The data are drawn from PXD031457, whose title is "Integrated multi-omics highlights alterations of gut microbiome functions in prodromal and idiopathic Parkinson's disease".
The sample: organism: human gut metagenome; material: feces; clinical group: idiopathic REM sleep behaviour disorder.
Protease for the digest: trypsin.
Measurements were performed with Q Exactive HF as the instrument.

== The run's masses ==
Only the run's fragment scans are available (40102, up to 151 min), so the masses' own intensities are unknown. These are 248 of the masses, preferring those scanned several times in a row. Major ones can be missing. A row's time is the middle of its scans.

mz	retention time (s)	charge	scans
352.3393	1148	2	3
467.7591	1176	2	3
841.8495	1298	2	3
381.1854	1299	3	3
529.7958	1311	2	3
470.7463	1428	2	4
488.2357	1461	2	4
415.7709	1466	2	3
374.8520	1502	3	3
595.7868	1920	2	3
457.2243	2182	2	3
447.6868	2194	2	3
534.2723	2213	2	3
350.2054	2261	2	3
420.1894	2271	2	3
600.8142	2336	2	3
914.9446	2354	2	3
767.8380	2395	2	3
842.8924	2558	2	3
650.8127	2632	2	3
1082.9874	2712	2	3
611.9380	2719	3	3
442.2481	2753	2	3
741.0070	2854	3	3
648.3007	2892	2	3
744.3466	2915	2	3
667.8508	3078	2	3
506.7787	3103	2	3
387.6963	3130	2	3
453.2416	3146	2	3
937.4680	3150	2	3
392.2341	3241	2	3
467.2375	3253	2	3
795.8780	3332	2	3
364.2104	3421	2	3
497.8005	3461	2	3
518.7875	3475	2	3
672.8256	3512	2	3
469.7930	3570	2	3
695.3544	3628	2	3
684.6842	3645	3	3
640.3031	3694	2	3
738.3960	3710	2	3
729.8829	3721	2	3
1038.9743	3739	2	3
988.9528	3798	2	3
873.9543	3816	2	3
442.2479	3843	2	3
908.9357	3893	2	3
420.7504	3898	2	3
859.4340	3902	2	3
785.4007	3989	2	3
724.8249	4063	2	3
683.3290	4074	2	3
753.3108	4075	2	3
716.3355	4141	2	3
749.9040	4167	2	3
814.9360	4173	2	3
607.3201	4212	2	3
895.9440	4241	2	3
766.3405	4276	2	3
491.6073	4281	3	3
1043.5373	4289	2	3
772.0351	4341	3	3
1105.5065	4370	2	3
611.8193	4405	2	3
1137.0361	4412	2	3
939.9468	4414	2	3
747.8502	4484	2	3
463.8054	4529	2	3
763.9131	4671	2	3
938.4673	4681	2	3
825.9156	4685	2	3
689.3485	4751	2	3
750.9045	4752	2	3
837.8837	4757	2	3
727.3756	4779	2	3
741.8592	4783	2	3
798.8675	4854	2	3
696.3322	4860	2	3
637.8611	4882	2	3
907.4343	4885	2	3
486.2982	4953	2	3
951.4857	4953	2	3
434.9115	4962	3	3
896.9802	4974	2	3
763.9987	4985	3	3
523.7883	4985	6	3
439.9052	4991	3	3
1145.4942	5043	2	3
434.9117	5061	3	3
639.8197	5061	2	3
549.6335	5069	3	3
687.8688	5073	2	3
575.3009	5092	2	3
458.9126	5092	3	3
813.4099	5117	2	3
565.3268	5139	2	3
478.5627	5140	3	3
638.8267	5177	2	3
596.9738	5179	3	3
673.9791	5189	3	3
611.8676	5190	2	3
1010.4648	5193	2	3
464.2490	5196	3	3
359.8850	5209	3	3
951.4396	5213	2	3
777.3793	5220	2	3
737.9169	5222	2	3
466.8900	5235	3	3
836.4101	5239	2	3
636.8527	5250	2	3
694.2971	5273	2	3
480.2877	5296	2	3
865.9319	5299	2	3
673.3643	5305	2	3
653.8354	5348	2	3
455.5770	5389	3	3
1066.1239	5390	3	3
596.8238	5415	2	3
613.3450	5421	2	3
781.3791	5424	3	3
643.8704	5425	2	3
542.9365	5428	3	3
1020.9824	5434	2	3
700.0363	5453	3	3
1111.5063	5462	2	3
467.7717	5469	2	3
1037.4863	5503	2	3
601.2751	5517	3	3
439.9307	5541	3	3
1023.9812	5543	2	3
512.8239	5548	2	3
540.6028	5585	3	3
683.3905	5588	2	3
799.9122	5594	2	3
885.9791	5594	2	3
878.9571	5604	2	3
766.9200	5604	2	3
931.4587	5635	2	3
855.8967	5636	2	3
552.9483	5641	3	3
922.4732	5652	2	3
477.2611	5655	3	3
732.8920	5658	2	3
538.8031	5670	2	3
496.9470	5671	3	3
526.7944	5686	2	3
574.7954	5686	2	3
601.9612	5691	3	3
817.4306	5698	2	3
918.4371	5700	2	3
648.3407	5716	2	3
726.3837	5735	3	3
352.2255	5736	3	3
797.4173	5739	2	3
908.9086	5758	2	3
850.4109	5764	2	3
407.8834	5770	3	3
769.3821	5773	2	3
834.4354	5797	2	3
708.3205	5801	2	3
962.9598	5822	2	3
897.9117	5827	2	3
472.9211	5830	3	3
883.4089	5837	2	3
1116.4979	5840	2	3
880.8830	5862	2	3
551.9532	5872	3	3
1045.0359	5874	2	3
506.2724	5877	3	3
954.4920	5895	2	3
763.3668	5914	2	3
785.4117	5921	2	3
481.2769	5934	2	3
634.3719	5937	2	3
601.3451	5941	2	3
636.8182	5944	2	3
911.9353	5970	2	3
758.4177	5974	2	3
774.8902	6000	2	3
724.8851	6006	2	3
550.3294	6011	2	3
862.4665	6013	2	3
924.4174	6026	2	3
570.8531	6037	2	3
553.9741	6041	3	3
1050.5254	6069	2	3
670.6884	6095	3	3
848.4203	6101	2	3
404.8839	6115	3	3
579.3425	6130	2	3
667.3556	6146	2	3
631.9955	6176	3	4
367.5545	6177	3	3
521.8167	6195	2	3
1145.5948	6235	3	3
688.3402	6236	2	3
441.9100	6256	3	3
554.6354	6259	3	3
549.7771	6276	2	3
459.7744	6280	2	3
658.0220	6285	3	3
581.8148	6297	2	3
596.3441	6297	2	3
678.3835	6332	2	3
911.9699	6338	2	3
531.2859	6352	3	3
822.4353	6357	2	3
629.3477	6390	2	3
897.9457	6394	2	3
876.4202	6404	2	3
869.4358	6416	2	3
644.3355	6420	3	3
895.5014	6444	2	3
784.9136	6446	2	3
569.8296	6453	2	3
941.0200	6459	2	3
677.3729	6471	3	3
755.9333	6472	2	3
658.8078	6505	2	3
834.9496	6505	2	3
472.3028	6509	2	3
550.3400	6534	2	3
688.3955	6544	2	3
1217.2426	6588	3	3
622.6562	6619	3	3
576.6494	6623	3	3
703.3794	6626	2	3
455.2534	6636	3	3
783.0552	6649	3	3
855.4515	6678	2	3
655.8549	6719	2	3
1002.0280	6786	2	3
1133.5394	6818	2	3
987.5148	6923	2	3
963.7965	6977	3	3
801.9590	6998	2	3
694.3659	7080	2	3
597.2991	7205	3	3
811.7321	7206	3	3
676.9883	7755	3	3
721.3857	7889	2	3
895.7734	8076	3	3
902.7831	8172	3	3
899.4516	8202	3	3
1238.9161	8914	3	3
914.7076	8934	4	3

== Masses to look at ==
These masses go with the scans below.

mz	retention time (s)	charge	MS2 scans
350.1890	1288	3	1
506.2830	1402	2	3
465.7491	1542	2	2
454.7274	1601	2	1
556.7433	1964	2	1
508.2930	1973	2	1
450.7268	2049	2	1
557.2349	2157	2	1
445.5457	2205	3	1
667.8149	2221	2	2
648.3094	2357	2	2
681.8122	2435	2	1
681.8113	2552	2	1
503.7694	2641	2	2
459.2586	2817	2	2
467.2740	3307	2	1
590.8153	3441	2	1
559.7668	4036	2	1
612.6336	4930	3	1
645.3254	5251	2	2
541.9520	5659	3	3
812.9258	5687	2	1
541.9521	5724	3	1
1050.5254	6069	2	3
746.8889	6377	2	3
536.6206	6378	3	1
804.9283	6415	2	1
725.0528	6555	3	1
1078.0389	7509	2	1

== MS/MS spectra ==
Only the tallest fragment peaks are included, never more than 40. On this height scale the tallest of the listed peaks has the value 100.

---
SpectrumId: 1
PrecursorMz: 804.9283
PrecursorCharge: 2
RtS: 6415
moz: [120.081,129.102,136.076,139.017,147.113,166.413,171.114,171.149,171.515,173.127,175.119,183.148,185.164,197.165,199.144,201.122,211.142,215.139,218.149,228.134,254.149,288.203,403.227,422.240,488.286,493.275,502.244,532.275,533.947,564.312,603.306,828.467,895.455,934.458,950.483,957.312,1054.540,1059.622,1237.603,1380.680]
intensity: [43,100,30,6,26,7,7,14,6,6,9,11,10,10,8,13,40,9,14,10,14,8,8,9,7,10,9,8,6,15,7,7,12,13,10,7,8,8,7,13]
Rank 1: KVLADMAVTDAAGFAK at M+1
Probability correct: 99%
Fragment assignments: 120.08 [imm. F], 129.10 [y(1)-H2O], 147.11 [y(1)], 201.12 [y(2)-NH3], 211.14 [b(2)-NH3], 218.15 [y(2)], 422.24 [y(4)], 493.28 [y(5)], 564.31 [y(6)], 828.47 [b(8)], 950.48 [y(10)], 1380.68 [y(14)]

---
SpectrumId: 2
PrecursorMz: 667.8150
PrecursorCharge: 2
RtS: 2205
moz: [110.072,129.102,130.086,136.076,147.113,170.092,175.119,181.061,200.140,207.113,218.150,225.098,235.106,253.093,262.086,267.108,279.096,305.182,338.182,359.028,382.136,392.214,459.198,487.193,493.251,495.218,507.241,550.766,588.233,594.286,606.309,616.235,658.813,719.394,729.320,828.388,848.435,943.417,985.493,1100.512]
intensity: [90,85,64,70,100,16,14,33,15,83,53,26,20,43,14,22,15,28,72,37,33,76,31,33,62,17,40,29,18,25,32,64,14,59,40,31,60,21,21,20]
Rank 1: AYDHELVDSSAK
Probability correct: 99%
Fragment assignments: 110.07 [imm. H], 129.10 [y(1)-H2O], 130.09 [y(1)-NH3], 136.08 [imm. Y], 147.11 [y(1)], 200.14 [y(2)-H2O], 207.11 [a(2)], 218.15 [y(2)], 225.10 [int(DH-CO)], 235.11 [b(2)], 253.09 [int(DH)], 267.11 [int(HE)], 279.10 [int(YD)], 305.18 [y(3)], 382.14 [int(DHE)], 392.21 [y(4)], 459.20 [a(4)], 487.19 [b(4)], 493.25 [y(9)²⁺], 495.22 [int(DHEL)], 507.24 [y(5)], 550.77 [y(10)²⁺], 606.31 [y(6)], 616.24 [b(5)], 658.81 [precursor-H2O²⁺], 719.39 [y(7)], 729.32 [b(6)], 828.39 [b(7)], 848.44 [y(8)], 943.42 [b(8)], 985.49 [y(9)], 1100.51 [y(10)]

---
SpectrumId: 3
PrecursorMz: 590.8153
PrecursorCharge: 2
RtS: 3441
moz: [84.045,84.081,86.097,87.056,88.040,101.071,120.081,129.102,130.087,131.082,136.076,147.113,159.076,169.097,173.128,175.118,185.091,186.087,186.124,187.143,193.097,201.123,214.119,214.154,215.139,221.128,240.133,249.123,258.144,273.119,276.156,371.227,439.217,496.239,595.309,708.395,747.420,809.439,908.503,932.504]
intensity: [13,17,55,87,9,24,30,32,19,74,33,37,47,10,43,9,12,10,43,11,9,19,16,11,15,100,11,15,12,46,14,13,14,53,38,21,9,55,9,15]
Rank 1: SANVTLVGYEK
Probability correct: 99%
Fragment assignments: 84.05 [imm. E-H2O], 84.08 [imm. K-NH3], 86.10 [imm. L/I], 87.06 [imm. N], 129.10 [y(1)-H2O], 130.09 [y(1)-NH3], 131.08 [a(2)], 136.08 [imm. Y], 147.11 [y(1)], 159.08 [b(2)], 173.13 [int(VT-CO)], 186.09 [int(AN)], 186.12 [int(NV-CO)], 187.14 [int(TL-CO)], 201.12 [int(VT)], 214.12 [int(NV)], 215.14 [int(TL)], 258.14 [y(2)-H2O], 273.12 [b(3)], 276.16 [y(2)], 371.23 [int(TLVG)], 439.22 [y(3)], 496.24 [y(4)], 595.31 [y(5)], 708.40 [y(6)], 809.44 [y(7)], 908.50 [y(8)]

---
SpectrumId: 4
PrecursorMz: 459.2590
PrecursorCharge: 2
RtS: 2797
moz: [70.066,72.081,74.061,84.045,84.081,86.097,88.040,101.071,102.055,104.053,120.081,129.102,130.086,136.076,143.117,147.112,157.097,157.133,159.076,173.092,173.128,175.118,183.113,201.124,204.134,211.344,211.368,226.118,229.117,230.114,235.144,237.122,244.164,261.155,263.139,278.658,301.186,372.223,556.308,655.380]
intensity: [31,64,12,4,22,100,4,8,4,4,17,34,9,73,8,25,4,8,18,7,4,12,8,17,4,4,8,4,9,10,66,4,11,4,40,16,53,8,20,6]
Rank 1: YVVPSAPGK
Probability correct: 90%
Fragment assignments: 70.07 [imm. P], 72.08 [imm. V], 84.08 [imm. K-NH3], 129.10 [y(1)-H2O], 130.09 [y(1)-NH3], 136.08 [imm. Y], 147.11 [y(1)], 159.08 [int(SA)], 204.13 [y(2)], 226.12 [int(APG)], 235.14 [a(2)], 263.14 [b(2)], 278.66 [y(6)²⁺], 301.19 [y(3)], 372.22 [y(4)], 556.31 [y(6)], 655.38 [y(7)]

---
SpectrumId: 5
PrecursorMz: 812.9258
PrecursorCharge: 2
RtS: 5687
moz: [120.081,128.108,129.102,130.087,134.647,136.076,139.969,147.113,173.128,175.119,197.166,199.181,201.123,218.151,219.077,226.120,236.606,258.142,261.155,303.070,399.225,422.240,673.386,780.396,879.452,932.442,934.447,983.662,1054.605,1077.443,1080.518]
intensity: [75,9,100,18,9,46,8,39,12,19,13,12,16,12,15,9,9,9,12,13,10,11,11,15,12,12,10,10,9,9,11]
Rank 1: KVLADM(ox)AVTDAAGFAK at M+1
Probability correct: 90%
Fragment assignments: 120.08 [imm. F], 129.10 [y(1)-H2O], 130.09 [y(1)-NH3], 147.11 [y(1)], 201.12 [y(2)-NH3], 218.15 [y(2)], 399.23 [int(VLAD)], 422.24 [y(4)], 780.40 [y(8)], 879.45 [y(9)], 1080.52 [y(11)-NH3]

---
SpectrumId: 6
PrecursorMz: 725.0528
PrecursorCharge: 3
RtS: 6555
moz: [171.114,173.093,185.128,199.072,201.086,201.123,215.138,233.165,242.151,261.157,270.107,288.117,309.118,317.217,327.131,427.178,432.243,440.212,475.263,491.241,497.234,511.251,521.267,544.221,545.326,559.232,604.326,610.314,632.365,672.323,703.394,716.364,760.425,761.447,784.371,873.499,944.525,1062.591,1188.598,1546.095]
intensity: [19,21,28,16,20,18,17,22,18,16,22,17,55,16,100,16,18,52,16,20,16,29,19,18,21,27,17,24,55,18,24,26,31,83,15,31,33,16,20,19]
Rank 1: ESQLAVIKDDEALQSLDAVK at M+1
Probability correct: 90%
Fragment assignments: 171.11 [int(AV)], 173.09 [int(EA-CO)], 185.13 [int(LA)], 199.07 [b(2)-H2O], 201.09 [int(EA)], 201.12 [int(SL)], 242.15 [int(QL)], 317.22 [y(3)], 327.13 [b(3)-H2O], 432.24 [y(4)], 440.21 [b(4)-H2O], 511.25 [b(5)-H2O], 545.33 [y(5)], 610.31 [b(6)-H2O], 632.37 [y(6)], 716.36 [y(13)²⁺], 760.43 [y(7)], 873.50 [y(8)], 944.53 [y(9)], 1188.60 [y(11)]

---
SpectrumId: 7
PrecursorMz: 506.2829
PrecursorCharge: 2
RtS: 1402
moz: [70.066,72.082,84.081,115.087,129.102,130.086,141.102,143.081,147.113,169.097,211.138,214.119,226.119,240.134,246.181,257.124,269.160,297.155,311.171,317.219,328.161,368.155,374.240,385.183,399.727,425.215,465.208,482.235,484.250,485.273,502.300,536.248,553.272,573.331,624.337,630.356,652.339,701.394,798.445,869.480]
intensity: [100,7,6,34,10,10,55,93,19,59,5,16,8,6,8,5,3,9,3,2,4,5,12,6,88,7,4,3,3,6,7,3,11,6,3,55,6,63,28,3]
Rank 1: AAAPAGAQGAVK
Probability correct: 99%
Fragment assignments: 70.07 [imm. P], 72.08 [imm. V], 84.08 [imm. K-NH3], 115.09 [a(2)], 129.10 [y(1)-H2O], 130.09 [y(1)-NH3], 141.10 [int(AP-CO)], 143.08 [b(2)], 147.11 [y(1)], 169.10 [int(AP)], 214.12 [b(3)], 226.12 [int(PAG)], 240.13 [int(AAP)], 246.18 [y(2)], 257.12 [int(GAQ)], 297.16 [int(APAG)], 311.17 [b(4)], 317.22 [y(3)], 328.16 [int(AGAQ)], 374.24 [y(4)], 399.73 [y(9)²⁺], 425.22 [int(PAGAQ)], 482.24 [int(PAGAQG)], 485.27 [y(5)-NH3], 502.30 [y(5)], 573.33 [y(6)], 630.36 [y(7)], 701.39 [y(8)], 798.45 [y(9)], 869.48 [y(10)]

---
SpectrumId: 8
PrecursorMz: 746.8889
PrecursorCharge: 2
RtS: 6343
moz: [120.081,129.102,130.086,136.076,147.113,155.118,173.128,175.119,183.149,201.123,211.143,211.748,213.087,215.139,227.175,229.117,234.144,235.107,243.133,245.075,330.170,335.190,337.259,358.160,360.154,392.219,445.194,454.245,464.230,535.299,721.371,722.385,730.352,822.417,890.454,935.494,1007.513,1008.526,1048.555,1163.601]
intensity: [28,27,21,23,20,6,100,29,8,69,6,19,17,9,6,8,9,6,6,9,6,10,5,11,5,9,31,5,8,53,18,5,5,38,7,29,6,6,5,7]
Rank 1: SIEDILTGSIETSK
Probability correct: 99%
Fragment assignments: 129.10 [y(1)-H2O], 130.09 [y(1)-NH3], 147.11 [y(1)], 173.13 [a(2)], 201.12 [b(2)], 215.14 [int(LT)], 227.18 [int(IL)], 229.12 [int(DI)], 234.14 [y(2)], 243.13 [int(IE)], 245.08 [int(ED)], 330.17 [b(3)], 335.19 [y(3)], 358.16 [int(IED)], 445.19 [b(4)], 464.23 [y(4)], 721.37 [y(7)], 822.42 [y(8)], 935.49 [y(9)], 1163.60 [y(11)]

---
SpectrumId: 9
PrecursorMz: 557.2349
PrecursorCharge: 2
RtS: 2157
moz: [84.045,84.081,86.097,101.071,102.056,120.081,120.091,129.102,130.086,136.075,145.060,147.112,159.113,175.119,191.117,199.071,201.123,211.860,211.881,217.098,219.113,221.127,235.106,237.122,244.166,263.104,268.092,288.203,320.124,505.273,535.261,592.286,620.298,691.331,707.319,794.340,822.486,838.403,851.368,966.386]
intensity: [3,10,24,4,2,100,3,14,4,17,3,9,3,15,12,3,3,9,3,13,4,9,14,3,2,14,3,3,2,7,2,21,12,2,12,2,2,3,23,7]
Rank 1: FDGSN(deam)GSC(cam)LR
Probability correct: 99%
Fragment assignments: 86.10 [imm. L/I], 120.08 [imm. F], 145.06 [int(GS)], 175.12 [y(1)], 235.11 [a(2)], 263.10 [b(2)], 288.20 [y(2)], 320.12 [b(3)], 535.26 [y(4)], 592.29 [y(5)], 707.32 [y(6)], 794.34 [y(7)], 851.37 [y(8)], 966.39 [y(9)]

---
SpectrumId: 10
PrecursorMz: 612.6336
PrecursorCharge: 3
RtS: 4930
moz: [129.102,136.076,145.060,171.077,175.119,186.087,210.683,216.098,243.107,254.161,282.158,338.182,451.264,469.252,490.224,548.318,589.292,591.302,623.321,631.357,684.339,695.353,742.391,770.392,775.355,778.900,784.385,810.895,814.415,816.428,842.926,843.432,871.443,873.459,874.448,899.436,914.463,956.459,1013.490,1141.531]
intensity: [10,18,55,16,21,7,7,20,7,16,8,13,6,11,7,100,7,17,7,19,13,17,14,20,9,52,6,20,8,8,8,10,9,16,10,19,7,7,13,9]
Rank 1: SGAPRPGFEGGQM(ox)PLYR
Probability correct: 99%
Fragment assignments: 136.08 [imm. Y], 145.06 [b(2)], 175.12 [y(1)], 186.09 [int(GQ)], 216.10 [b(3)], 243.11 [int(GGQ)], 254.16 [int(PR)], 338.18 [y(2)], 451.26 [y(3)], 469.25 [b(5)], 548.32 [y(4)], 591.30 [precursor-CH4SO³⁺], 623.32 [b(7)], 631.36 [y(5)-CH4SO], 695.35 [y(5)], 770.39 [b(8)], 778.90 [y(14)-CH4SO²⁺], 810.90 [y(14)²⁺], 871.44 [a(9)], 873.46 [y(8)-CH4SO], 899.44 [b(9)], 956.46 [b(10)], 1013.49 [b(11)], 1141.53 [b(12)]

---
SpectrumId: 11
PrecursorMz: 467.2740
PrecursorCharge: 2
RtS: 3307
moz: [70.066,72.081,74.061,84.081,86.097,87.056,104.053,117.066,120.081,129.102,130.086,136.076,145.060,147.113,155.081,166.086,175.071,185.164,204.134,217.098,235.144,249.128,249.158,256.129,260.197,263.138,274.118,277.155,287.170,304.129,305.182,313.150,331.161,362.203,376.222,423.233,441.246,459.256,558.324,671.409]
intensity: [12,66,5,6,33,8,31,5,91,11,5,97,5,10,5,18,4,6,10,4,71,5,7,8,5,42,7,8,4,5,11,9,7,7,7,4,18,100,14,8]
Rank 1: VYLVPGTGK
Probability correct: 99%
Fragment assignments: 70.07 [imm. P], 72.08 [imm. V], 74.06 [imm. T], 84.08 [imm. K-NH3], 86.10 [imm. L/I], 129.10 [y(1)-H2O], 130.09 [y(1)-NH3], 136.08 [imm. Y], 147.11 [y(1)], 155.08 [int(PG)], 204.13 [y(2)], 235.14 [a(2)], 249.16 [int(YL-CO)], 256.13 [int(PGT)], 263.14 [b(2)], 277.16 [int(YL)], 287.17 [y(3)-H2O], 305.18 [y(3)], 313.15 [int(PGTG)], 362.20 [y(4)], 376.22 [b(3)], 441.25 [y(5)-H2O], 459.26 [y(5)], 558.32 [y(6)], 671.41 [y(7)]

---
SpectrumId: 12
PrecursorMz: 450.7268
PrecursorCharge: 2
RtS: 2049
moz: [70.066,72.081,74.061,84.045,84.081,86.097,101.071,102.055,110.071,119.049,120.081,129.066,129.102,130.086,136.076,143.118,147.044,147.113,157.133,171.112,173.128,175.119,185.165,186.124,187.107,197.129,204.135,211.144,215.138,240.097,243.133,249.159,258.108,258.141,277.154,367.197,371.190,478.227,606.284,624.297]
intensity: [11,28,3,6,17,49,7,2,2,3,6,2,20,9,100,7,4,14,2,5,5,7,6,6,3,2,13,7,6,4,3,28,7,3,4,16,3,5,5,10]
Rank 1: YLEQYGK
Probability correct: 90%
Fragment assignments: 84.05 [imm. E-H2O], 84.08 [imm. K-NH3], 86.10 [imm. L/I], 101.07 [imm. Q], 102.06 [imm. E], 129.10 [y(1)-H2O], 130.09 [y(1)-NH3], 136.08 [imm. Y], 147.11 [y(1)], 186.12 [y(2)-H2O], 187.11 [y(2)-NH3], 204.14 [y(2)], 215.14 [int(LE-CO)], 240.10 [int(EQ-H2O)], 243.13 [int(LE)], 249.16 [a(2)], 258.11 [int(EQ)], 277.15 [b(2)], 367.20 [y(3)], 371.19 [int(LEQ)], 478.23 [y(4)-NH3], 606.28 [y(5)-H2O], 624.30 [y(5)]

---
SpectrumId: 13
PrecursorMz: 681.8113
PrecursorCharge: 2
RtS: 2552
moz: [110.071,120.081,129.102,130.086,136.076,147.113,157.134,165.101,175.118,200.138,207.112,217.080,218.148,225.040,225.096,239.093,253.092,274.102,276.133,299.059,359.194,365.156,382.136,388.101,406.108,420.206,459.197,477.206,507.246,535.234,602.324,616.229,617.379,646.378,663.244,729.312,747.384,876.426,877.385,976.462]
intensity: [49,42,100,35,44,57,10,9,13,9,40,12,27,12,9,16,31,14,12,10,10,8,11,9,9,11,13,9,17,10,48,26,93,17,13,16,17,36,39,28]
Rank 1: AYDHELVDSS(fo)AK
Probability correct: 45%
Runners-up: AYDHELVDS(fo)SAK [40%]
Too few site-determining ions to place the modification firmly.
Fragment assignments (best match): 110.07 [imm. H], 129.10 [y(1)-H2O], 130.09 [y(1)-NH3], 136.08 [imm. Y], 147.11 [y(1)], 200.14 [y(2)-H2O], 207.11 [a(2)], 218.15 [y(2)], 274.10 [int(SS(fo)A)], 382.14 [int(DHE)], 420.21 [y(4)], 507.25 [y(9)²⁺], 535.23 [y(5)], 616.23 [b(5)], 729.31 [b(6)], 747.38 [y(7)], 876.43 [y(8)]

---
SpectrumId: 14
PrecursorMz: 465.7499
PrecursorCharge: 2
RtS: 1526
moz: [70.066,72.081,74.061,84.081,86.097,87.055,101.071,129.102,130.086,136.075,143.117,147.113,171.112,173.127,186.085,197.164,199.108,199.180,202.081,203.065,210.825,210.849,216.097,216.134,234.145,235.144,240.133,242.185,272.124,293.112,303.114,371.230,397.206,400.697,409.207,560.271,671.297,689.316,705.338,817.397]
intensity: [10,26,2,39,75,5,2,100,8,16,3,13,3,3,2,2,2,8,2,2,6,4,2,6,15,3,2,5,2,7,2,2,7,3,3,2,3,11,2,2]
Rank 1: KLEYYSK
Probability correct: 98%
Fragment assignments: 84.08 [imm. K-NH3], 86.10 [imm. L/I], 129.10 [y(1)-H2O], 130.09 [y(1)-NH3], 136.08 [imm. Y], 147.11 [y(1)], 216.13 [y(2)-H2O], 234.15 [y(2)], 242.19 [b(2)], 272.12 [y(4)-NH3²⁺], 293.11 [int(EY)], 371.23 [b(3)], 397.21 [y(3)], 560.27 [y(4)], 671.30 [y(5)-H2O], 689.32 [y(5)]

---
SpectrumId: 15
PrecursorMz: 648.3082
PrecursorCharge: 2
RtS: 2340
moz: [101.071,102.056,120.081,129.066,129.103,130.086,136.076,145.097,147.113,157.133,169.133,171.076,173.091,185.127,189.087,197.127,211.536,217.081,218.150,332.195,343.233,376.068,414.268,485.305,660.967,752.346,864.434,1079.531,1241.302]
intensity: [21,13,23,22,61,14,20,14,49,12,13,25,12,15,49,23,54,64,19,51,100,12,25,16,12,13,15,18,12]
Rank 1: TDGGTTDYAAPVK
Probability correct: 95%
Fragment assignments: 129.10 [y(1)-H2O], 130.09 [y(1)-NH3], 136.08 [imm. Y], 147.11 [y(1)], 169.13 [int(PV-CO)], 189.09 [a(2)], 197.13 [int(PV)], 217.08 [b(2)], 343.23 [y(3)], 414.27 [y(4)], 485.31 [y(5)], 864.43 [y(8)], 1079.53 [y(11)]

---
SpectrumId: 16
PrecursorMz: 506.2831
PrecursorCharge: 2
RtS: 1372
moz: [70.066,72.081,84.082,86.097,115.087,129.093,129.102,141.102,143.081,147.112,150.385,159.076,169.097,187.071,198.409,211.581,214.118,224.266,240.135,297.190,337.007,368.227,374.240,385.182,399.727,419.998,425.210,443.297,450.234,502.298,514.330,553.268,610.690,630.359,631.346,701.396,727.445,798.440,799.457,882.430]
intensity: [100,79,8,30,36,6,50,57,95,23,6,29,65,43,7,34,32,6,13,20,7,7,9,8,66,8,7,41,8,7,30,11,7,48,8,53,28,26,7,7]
The same precursor as scan 7. The peaks in common include scan 7's b(3), y(1), y(4), y(5), y(7), y(8), y(9) and y(9)²⁺.
Rank 1: AAAPAGAQGAVK
Probability correct: 99%
Fragment assignments: 70.07 [imm. P], 72.08 [imm. V], 84.08 [imm. K-NH3], 115.09 [a(2)], 129.10 [y(1)-H2O], 141.10 [int(AP-CO)], 143.08 [b(2)], 147.11 [y(1)], 169.10 [int(AP)], 214.12 [b(3)], 240.14 [int(AAP)], 374.24 [y(4)], 399.73 [y(9)²⁺], 502.30 [y(5)], 630.36 [y(7)], 701.40 [y(8)], 798.44 [y(9)]

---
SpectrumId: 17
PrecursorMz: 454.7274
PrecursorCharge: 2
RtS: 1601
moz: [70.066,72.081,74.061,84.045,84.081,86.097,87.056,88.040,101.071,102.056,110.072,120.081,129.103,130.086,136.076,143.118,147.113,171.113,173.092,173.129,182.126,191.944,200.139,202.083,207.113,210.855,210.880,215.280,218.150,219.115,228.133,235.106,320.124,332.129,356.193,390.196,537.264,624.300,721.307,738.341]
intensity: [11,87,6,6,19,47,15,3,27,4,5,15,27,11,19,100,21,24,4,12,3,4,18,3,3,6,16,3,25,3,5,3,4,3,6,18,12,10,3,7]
Rank 1: AVNSFGDAK
Probability correct: 99%
Fragment assignments: 72.08 [imm. V], 84.08 [imm. K-NH3], 87.06 [imm. N], 88.04 [imm. D], 120.08 [imm. F], 129.10 [y(1)-H2O], 130.09 [y(1)-NH3], 143.12 [a(2)], 147.11 [y(1)], 171.11 [b(2)], 200.14 [y(2)-H2O], 202.08 [int(NS)], 207.11 [int(SF-CO)], 218.15 [y(2)], 235.11 [int(SF)], 320.12 [int(FGD)], 390.20 [y(4)], 537.26 [y(5)], 624.30 [y(6)], 721.31 [y(7)-NH3], 738.34 [y(7)]

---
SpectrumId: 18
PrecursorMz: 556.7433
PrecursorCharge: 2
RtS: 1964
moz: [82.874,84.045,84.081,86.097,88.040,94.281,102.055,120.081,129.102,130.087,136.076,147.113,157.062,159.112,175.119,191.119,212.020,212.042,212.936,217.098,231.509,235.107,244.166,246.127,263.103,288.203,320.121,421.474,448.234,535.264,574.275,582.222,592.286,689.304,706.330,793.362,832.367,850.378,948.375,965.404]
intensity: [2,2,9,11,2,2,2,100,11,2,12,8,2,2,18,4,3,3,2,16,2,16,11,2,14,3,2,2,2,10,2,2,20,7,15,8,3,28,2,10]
Compared with scan 9, this peptide measures about 0.98 Da lighter. Shared peaks include that scan's b(2), b(3), y(1), y(2), y(4) and y(5). Moved by the same mass: scan 9's y(6) to 706.33, y(7) to 793.36, y(8) to 850.38, y(9) to 965.40.
Rank 1: FDGSNGSC(cam)LR
Probability correct: 99%
Fragment assignments: 86.10 [imm. L/I], 88.04 [imm. D], 120.08 [imm. F], 175.12 [y(1)], 235.11 [a(2)], 263.10 [b(2)], 288.20 [y(2)], 320.12 [b(3)], 448.23 [y(3)], 535.26 [y(4)], 574.28 [y(5)-H2O], 592.29 [y(5)], 689.30 [y(6)-NH3], 706.33 [y(6)], 793.36 [y(7)], 832.37 [y(8)-H2O], 850.38 [y(8)], 948.38 [y(9)-NH3], 965.40 [y(9)]

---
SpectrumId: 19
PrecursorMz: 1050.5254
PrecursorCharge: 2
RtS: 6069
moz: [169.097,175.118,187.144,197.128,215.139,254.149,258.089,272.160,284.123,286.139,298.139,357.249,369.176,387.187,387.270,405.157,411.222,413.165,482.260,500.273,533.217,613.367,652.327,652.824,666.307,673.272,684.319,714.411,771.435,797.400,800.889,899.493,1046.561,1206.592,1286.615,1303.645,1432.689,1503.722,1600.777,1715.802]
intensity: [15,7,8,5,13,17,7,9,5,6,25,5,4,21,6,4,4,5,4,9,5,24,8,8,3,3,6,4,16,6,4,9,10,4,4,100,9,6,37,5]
Rank 1: ITGLDPAEPC(cam)FQGTPELVR
Probability correct: 99%
Fragment assignments: 169.10 [int(PA)], 175.12 [y(1)], 187.14 [a(2)], 197.13 [b(2)-H2O], 215.14 [b(2)], 254.15 [b(3)-H2O], 258.09 [int(PC(cam))], 272.16 [b(3)], 284.12 [int(DPA)], 286.14 [int(GLD)], 298.14 [int(PAE)], 387.19 [int(TGLD)], 387.27 [y(3)], 405.16 [int(PC(cam)F)], 413.17 [int(DPAE)], 482.26 [b(5)-H2O], 500.27 [b(5)], 533.22 [int(PC(cam)FQ)], 613.37 [y(5)], 652.33 [y(11)²⁺], 652.82 [y(11)²⁺ isotope], 714.41 [y(6)], 771.44 [y(7)], 797.40 [b(8)], 800.89 [y(14)²⁺], 899.49 [y(8)], 1046.56 [y(9)], 1206.59 [y(10)], 1286.62 [y(11)-NH3], 1303.65 [y(11)], 1432.69 [y(12)], 1503.72 [y(13)], 1600.78 [y(14)], 1715.80 [y(15)]

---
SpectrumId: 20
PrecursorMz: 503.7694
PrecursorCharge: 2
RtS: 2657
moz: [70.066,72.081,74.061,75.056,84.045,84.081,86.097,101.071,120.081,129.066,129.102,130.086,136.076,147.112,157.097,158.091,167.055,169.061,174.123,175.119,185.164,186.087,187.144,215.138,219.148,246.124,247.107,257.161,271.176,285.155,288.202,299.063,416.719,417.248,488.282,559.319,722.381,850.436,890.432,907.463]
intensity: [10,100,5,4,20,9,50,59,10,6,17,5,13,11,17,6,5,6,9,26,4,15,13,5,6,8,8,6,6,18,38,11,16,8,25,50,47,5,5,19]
Rank 1: VGQYAAEIR
Probability correct: 99%
Fragment assignments: 72.08 [imm. V], 84.05 [imm. E-H2O], 86.10 [imm. L/I], 101.07 [imm. Q], 129.10 [a(2)], 136.08 [imm. Y], 157.10 [b(2)], 158.09 [y(1)-NH3], 175.12 [y(1)], 186.09 [int(GQ)], 257.16 [a(3)], 271.18 [y(2)-NH3], 285.16 [b(3)], 288.20 [y(2)], 416.72 [y(7)-H2O²⁺], 417.25 [y(3)], 488.28 [y(4)], 559.32 [y(5)], 722.38 [y(6)], 850.44 [y(7)], 890.43 [y(8)-NH3], 907.46 [y(8)]

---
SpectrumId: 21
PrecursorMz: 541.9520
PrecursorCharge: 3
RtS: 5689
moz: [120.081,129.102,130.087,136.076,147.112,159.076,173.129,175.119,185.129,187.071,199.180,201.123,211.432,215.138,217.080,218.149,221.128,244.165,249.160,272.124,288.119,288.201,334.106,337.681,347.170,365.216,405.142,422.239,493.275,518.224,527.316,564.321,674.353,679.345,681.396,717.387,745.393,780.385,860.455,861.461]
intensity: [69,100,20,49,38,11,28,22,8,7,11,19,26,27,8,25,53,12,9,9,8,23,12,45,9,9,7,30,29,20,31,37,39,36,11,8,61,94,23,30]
Rank 1: KVLADM(ox)AVTDAAGFAK
Probability correct: 99%
Fragment assignments: 120.08 [imm. F], 129.10 [y(1)-H2O], 130.09 [y(1)-NH3], 147.11 [y(1)], 159.08 [int(AD-CO)], 185.13 [int(LA)], 187.07 [int(AD)], 201.12 [y(2)-NH3], 217.08 [int(TD)], 218.15 [y(2)], 288.12 [int(TDA)], 334.11 [int(ADM(ox))], 337.68 [b(6)²⁺], 347.17 [int(AAGF)], 365.22 [y(3)], 405.14 [int(ADM(ox)A)], 422.24 [y(4)], 493.28 [y(5)], 527.32 [b(5)], 564.32 [y(6)], 674.35 [b(6)], 679.35 [y(7)], 681.40 [b(7)-CH4SO], 745.39 [b(7)], 780.39 [y(8)]

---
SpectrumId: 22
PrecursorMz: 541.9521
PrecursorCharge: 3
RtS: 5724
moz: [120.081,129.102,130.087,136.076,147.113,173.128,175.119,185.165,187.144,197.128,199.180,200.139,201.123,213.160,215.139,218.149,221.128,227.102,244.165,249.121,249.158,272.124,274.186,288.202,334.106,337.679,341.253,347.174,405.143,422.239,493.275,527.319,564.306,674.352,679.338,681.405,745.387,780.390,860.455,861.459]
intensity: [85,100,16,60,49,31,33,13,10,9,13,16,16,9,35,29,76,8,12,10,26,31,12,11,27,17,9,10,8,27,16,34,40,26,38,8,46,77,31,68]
Same precursor as scan 21. Shared peaks include that scan's b(6)²⁺, b(7), y(1), y(2), y(4), y(5), y(7) and y(8).
Rank 1: KVLADM(ox)AVTDAAGFAK
Probability correct: 99%
Fragment assignments: 120.08 [imm. F], 129.10 [y(1)-H2O], 130.09 [y(1)-NH3], 147.11 [y(1)], 185.17 [int(VL-CO)], 200.14 [y(2)-H2O], 201.12 [y(2)-NH3], 213.16 [int(VL)], 218.15 [y(2)], 334.11 [int(ADM(ox))], 337.68 [b(6)²⁺], 341.25 [b(3)], 405.14 [int(ADM(ox)A)], 422.24 [y(4)], 493.28 [y(5)], 527.32 [b(5)], 564.31 [y(6)], 674.35 [b(6)], 679.34 [y(7)], 745.39 [b(7)], 780.39 [y(8)]

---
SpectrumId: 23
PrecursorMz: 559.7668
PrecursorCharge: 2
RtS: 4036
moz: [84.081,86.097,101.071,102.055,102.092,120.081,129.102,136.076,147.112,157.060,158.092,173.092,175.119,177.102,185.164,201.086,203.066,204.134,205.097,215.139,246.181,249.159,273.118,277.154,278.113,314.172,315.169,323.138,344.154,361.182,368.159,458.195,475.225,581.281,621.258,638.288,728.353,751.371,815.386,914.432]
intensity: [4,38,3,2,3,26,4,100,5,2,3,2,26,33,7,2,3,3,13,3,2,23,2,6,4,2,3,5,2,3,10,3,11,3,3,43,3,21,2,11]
Rank 1: no peptide assigned

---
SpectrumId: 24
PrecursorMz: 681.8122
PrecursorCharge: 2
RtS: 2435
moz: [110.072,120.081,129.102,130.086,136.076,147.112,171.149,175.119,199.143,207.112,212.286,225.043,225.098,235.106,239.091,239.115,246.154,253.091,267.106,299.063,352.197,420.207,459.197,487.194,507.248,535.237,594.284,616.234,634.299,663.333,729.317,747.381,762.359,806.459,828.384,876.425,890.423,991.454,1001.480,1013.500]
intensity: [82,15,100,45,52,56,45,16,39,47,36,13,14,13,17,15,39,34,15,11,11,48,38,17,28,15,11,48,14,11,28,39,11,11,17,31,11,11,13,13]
Rank 1: AYDHELVDSS(fo)AK
Probability correct: 45%
Runners-up: AYDHELVDS(fo)SAK [40%]
Too few site-determining ions to place the modification firmly.
Fragment assignments (best match): 110.07 [imm. H], 129.10 [y(1)-H2O], 130.09 [y(1)-NH3], 136.08 [imm. Y], 147.11 [y(1)], 207.11 [a(2)], 225.10 [int(DH-CO)], 235.11 [b(2)], 239.12 [int(HE-CO)], 253.09 [int(DH)], 267.11 [int(HE)], 420.21 [y(4)], 459.20 [a(4)], 487.19 [b(4)], 507.25 [y(9)²⁺], 535.24 [y(5)], 616.23 [b(5)], 634.30 [y(6)], 729.32 [b(6)], 747.38 [y(7)], 828.38 [b(7)], 876.43 [y(8)]

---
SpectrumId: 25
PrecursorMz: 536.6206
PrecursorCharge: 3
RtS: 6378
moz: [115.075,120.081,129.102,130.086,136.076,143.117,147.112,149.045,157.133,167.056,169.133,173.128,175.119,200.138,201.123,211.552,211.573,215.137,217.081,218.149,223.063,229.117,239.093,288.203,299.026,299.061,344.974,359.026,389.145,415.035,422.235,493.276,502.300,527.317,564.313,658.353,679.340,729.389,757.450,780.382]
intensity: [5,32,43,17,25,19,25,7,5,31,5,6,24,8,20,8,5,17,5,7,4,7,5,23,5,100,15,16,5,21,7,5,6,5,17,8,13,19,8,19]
Relative to scan 21, this peptide measures about 15.99 Da lighter. The peaks in common include that scan's b(5), y(1), y(2), y(4), y(5), y(6), y(7) and y(8). Shifted by that mass: scan 21's b(6) to 658.35, b(7) to 729.39.
Rank 1: KVLADMAVTDAAGFAK
Probability correct: 99%
Fragment assignments: 120.08 [imm. F], 129.10 [y(1)-H2O], 130.09 [y(1)-NH3], 147.11 [y(1)], 200.14 [y(2)-H2O], 201.12 [y(2)-NH3], 218.15 [y(2)], 389.15 [int(ADMA)], 422.24 [y(4)], 493.28 [y(5)], 527.32 [b(5)], 564.31 [y(6)], 658.35 [b(6)], 679.34 [y(7)], 729.39 [b(7)], 780.38 [y(8)]

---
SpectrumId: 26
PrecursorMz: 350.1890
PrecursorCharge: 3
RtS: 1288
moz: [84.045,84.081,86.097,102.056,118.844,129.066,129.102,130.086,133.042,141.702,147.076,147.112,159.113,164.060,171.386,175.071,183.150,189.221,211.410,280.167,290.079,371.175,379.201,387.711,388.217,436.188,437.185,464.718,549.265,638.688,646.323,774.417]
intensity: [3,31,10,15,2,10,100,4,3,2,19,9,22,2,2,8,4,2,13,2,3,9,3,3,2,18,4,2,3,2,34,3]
Rank 1: SSVKPIC(cam)EK at M+1
Probability correct: 99%
Fragment assignments: 84.05 [imm. E-H2O], 84.08 [imm. K-NH3], 86.10 [imm. L/I], 102.06 [imm. E], 129.10 [y(1)-H2O], 130.09 [y(1)-NH3], 133.04 [imm. C(cam)], 147.08 [a(2)], 147.11 [y(1)], 175.07 [b(2)], 371.18 [int(PIC(cam))], 379.20 [y(6)-NH3²⁺], 387.71 [y(6)²⁺], 436.19 [y(3)], 549.27 [y(4)], 646.32 [y(5)], 774.42 [y(6)]

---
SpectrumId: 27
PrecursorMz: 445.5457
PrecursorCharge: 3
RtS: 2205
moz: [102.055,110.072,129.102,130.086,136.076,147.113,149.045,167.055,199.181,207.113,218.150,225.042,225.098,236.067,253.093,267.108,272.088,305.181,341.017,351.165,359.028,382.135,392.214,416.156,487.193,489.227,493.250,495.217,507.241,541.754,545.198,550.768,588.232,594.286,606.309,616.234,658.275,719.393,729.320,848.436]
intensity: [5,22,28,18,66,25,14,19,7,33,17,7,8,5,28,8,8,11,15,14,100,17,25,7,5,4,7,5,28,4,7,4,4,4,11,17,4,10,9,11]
Same neutral mass as scan 2, at another charge and at about the same time. Shared peaks include that scan's y(3), y(4), y(5), y(6), y(7), y(8), y(9)²⁺ and y(10)²⁺.
Rank 1: AYDHELVDSSAK
Probability correct: 99%
Fragment assignments: 102.06 [imm. E], 110.07 [imm. H], 129.10 [y(1)-H2O], 130.09 [y(1)-NH3], 136.08 [imm. Y], 147.11 [y(1)], 207.11 [a(2)], 218.15 [y(2)], 225.10 [int(DH-CO)], 253.09 [int(DH)], 267.11 [int(HE)], 305.18 [y(3)], 382.14 [int(DHE)], 392.21 [y(4)], 416.16 [int(YDH)], 487.19 [b(4)], 489.23 [y(5)-H2O], 493.25 [y(9)²⁺], 495.22 [int(DHEL)], 507.24 [y(5)], 541.75 [y(10)-H2O²⁺], 545.20 [int(YDHE)], 550.77 [y(10)²⁺], 606.31 [y(6)], 616.23 [b(5)], 719.39 [y(7)], 729.32 [b(6)], 848.44 [y(8)]

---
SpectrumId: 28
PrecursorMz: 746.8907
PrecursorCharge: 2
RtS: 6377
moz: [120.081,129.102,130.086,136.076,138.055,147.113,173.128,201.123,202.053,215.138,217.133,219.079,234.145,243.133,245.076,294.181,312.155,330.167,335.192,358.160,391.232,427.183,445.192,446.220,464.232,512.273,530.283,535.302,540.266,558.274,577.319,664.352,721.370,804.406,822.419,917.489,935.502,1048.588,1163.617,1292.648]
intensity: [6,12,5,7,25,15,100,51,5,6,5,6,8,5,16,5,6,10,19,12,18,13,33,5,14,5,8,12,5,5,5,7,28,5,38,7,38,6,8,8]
The same precursor as scan 8. The peaks in common include that scan's y(1), y(2), y(3), y(4), y(7), y(8), y(9) and y(11).
Rank 1: SIEDILTGSIETSK
Probability correct: 99%
Fragment assignments: 129.10 [y(1)-H2O], 130.09 [y(1)-NH3], 147.11 [y(1)], 173.13 [a(2)], 201.12 [b(2)], 215.14 [int(LT)], 234.15 [y(2)], 243.13 [int(IE)], 245.08 [int(ED)], 312.16 [b(3)-H2O], 330.17 [b(3)], 335.19 [y(3)], 358.16 [int(IED)], 427.18 [b(4)-H2O], 445.19 [b(4)], 446.22 [y(4)-H2O], 464.23 [y(4)], 530.28 [a(5)], 540.27 [b(5)-H2O], 558.27 [b(5)], 577.32 [y(5)], 664.35 [y(6)], 721.37 [y(7)], 804.41 [y(8)-H2O], 822.42 [y(8)], 917.49 [y(9)-H2O], 935.50 [y(9)], 1048.59 [y(10)], 1163.62 [y(11)], 1292.65 [y(12)]

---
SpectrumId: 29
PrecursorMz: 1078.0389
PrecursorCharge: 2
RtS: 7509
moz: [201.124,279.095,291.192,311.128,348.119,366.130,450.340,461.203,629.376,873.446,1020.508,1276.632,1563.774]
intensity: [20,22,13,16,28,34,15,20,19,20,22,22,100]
Rank 1: YDSLISSLQQFEDVVAANR
Probability correct: 90%
Fragment assignments: 201.12 [int(SL)], 279.10 [b(2)], 348.12 [b(3)-H2O], 366.13 [b(3)], 461.20 [b(4)-H2O], 629.38 [y(6)], 873.45 [y(8)], 1020.51 [y(9)], 1276.63 [y(11)], 1563.77 [y(14)]

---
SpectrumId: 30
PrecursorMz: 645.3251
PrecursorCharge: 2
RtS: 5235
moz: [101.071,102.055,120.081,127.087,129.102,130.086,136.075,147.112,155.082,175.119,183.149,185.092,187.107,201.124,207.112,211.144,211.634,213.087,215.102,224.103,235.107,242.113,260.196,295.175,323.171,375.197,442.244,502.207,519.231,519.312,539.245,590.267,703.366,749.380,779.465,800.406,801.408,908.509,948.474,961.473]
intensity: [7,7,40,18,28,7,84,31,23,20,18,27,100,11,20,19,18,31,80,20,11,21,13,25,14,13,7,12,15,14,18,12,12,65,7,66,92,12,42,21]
Rank 1: DVLPDPIYNDK at M+1
Probability correct: 99%
Fragment assignments: 129.10 [y(1)-H2O], 130.09 [y(1)-NH3], 136.08 [imm. Y], 147.11 [y(1)], 187.11 [a(2)], 215.10 [b(2)], 375.20 [y(6)²⁺], 539.25 [y(4)], 749.38 [y(6)]

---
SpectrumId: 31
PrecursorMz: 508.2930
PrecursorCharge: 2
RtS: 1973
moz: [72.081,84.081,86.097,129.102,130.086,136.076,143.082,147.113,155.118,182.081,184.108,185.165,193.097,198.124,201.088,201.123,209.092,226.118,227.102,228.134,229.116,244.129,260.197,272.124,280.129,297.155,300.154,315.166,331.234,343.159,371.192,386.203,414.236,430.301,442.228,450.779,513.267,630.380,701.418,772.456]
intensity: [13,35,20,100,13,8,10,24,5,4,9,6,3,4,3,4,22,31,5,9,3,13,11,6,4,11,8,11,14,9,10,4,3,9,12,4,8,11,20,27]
Rank 1: DKAAAEVALK
Probability correct: 99%
Fragment assignments: 72.08 [imm. V], 84.08 [imm. K-NH3], 86.10 [imm. L/I], 129.10 [y(1)-H2O], 130.09 [y(1)-NH3], 143.08 [int(AA)], 147.11 [y(1)], 201.09 [int(AE)], 201.12 [int(EV-CO)], 226.12 [b(2)-H2O], 227.10 [b(2)-NH3], 229.12 [int(EV)], 244.13 [b(2)], 260.20 [y(2)], 272.12 [int(AAE)], 297.16 [b(3)-H2O], 300.15 [int(AEV)], 315.17 [b(3)], 331.23 [y(3)], 343.16 [int(AAAE)], 371.19 [int(AAEV)], 386.20 [b(4)], 430.30 [y(4)], 450.78 [y(9)²⁺], 630.38 [y(6)], 701.42 [y(7)], 772.46 [y(8)]

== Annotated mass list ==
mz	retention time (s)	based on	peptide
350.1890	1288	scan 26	SSVKPIC(cam)EK at M+1
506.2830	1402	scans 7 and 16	AAAPAGAQGAVK
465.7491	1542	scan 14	KLEYYSK
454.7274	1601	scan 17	AVNSFGDAK
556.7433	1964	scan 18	FDGSNGSC(cam)LR
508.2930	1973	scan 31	DKAAAEVALK
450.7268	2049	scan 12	YLEQYGK
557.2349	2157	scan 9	FDGSN(deam)GSC(cam)LR
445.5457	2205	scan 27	AYDHELVDSSAK
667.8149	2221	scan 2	AYDHELVDSSAK
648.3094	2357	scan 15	TDGGTTDYAAPVK
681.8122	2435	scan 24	AYDHELVDSS(fo)AK (site uncertain)
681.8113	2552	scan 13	AYDHELVDSS(fo)AK (site uncertain)
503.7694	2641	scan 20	VGQYAAEIR
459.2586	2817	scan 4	YVVPSAPGK
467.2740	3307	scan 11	VYLVPGTGK
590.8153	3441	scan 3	SANVTLVGYEK
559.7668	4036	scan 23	unknown
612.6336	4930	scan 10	SGAPRPGFEGGQM(ox)PLYR
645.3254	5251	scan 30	DVLPDPIYNDK at M+1
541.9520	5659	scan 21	KVLADM(ox)AVTDAAGFAK
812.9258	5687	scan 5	KVLADM(ox)AVTDAAGFAK at M+1
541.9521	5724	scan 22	KVLADM(ox)AVTDAAGFAK
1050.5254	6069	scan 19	ITGLDPAEPC(cam)FQGTPELVR
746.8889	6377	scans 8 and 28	SIEDILTGSIETSK
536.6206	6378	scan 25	KVLADMAVTDAAGFAK
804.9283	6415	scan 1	KVLADMAVTDAAGFAK at M+1
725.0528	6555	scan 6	ESQLAVIKDDEALQSLDAVK at M+1
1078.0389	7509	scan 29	YDSLISSLQQFEDVVAANR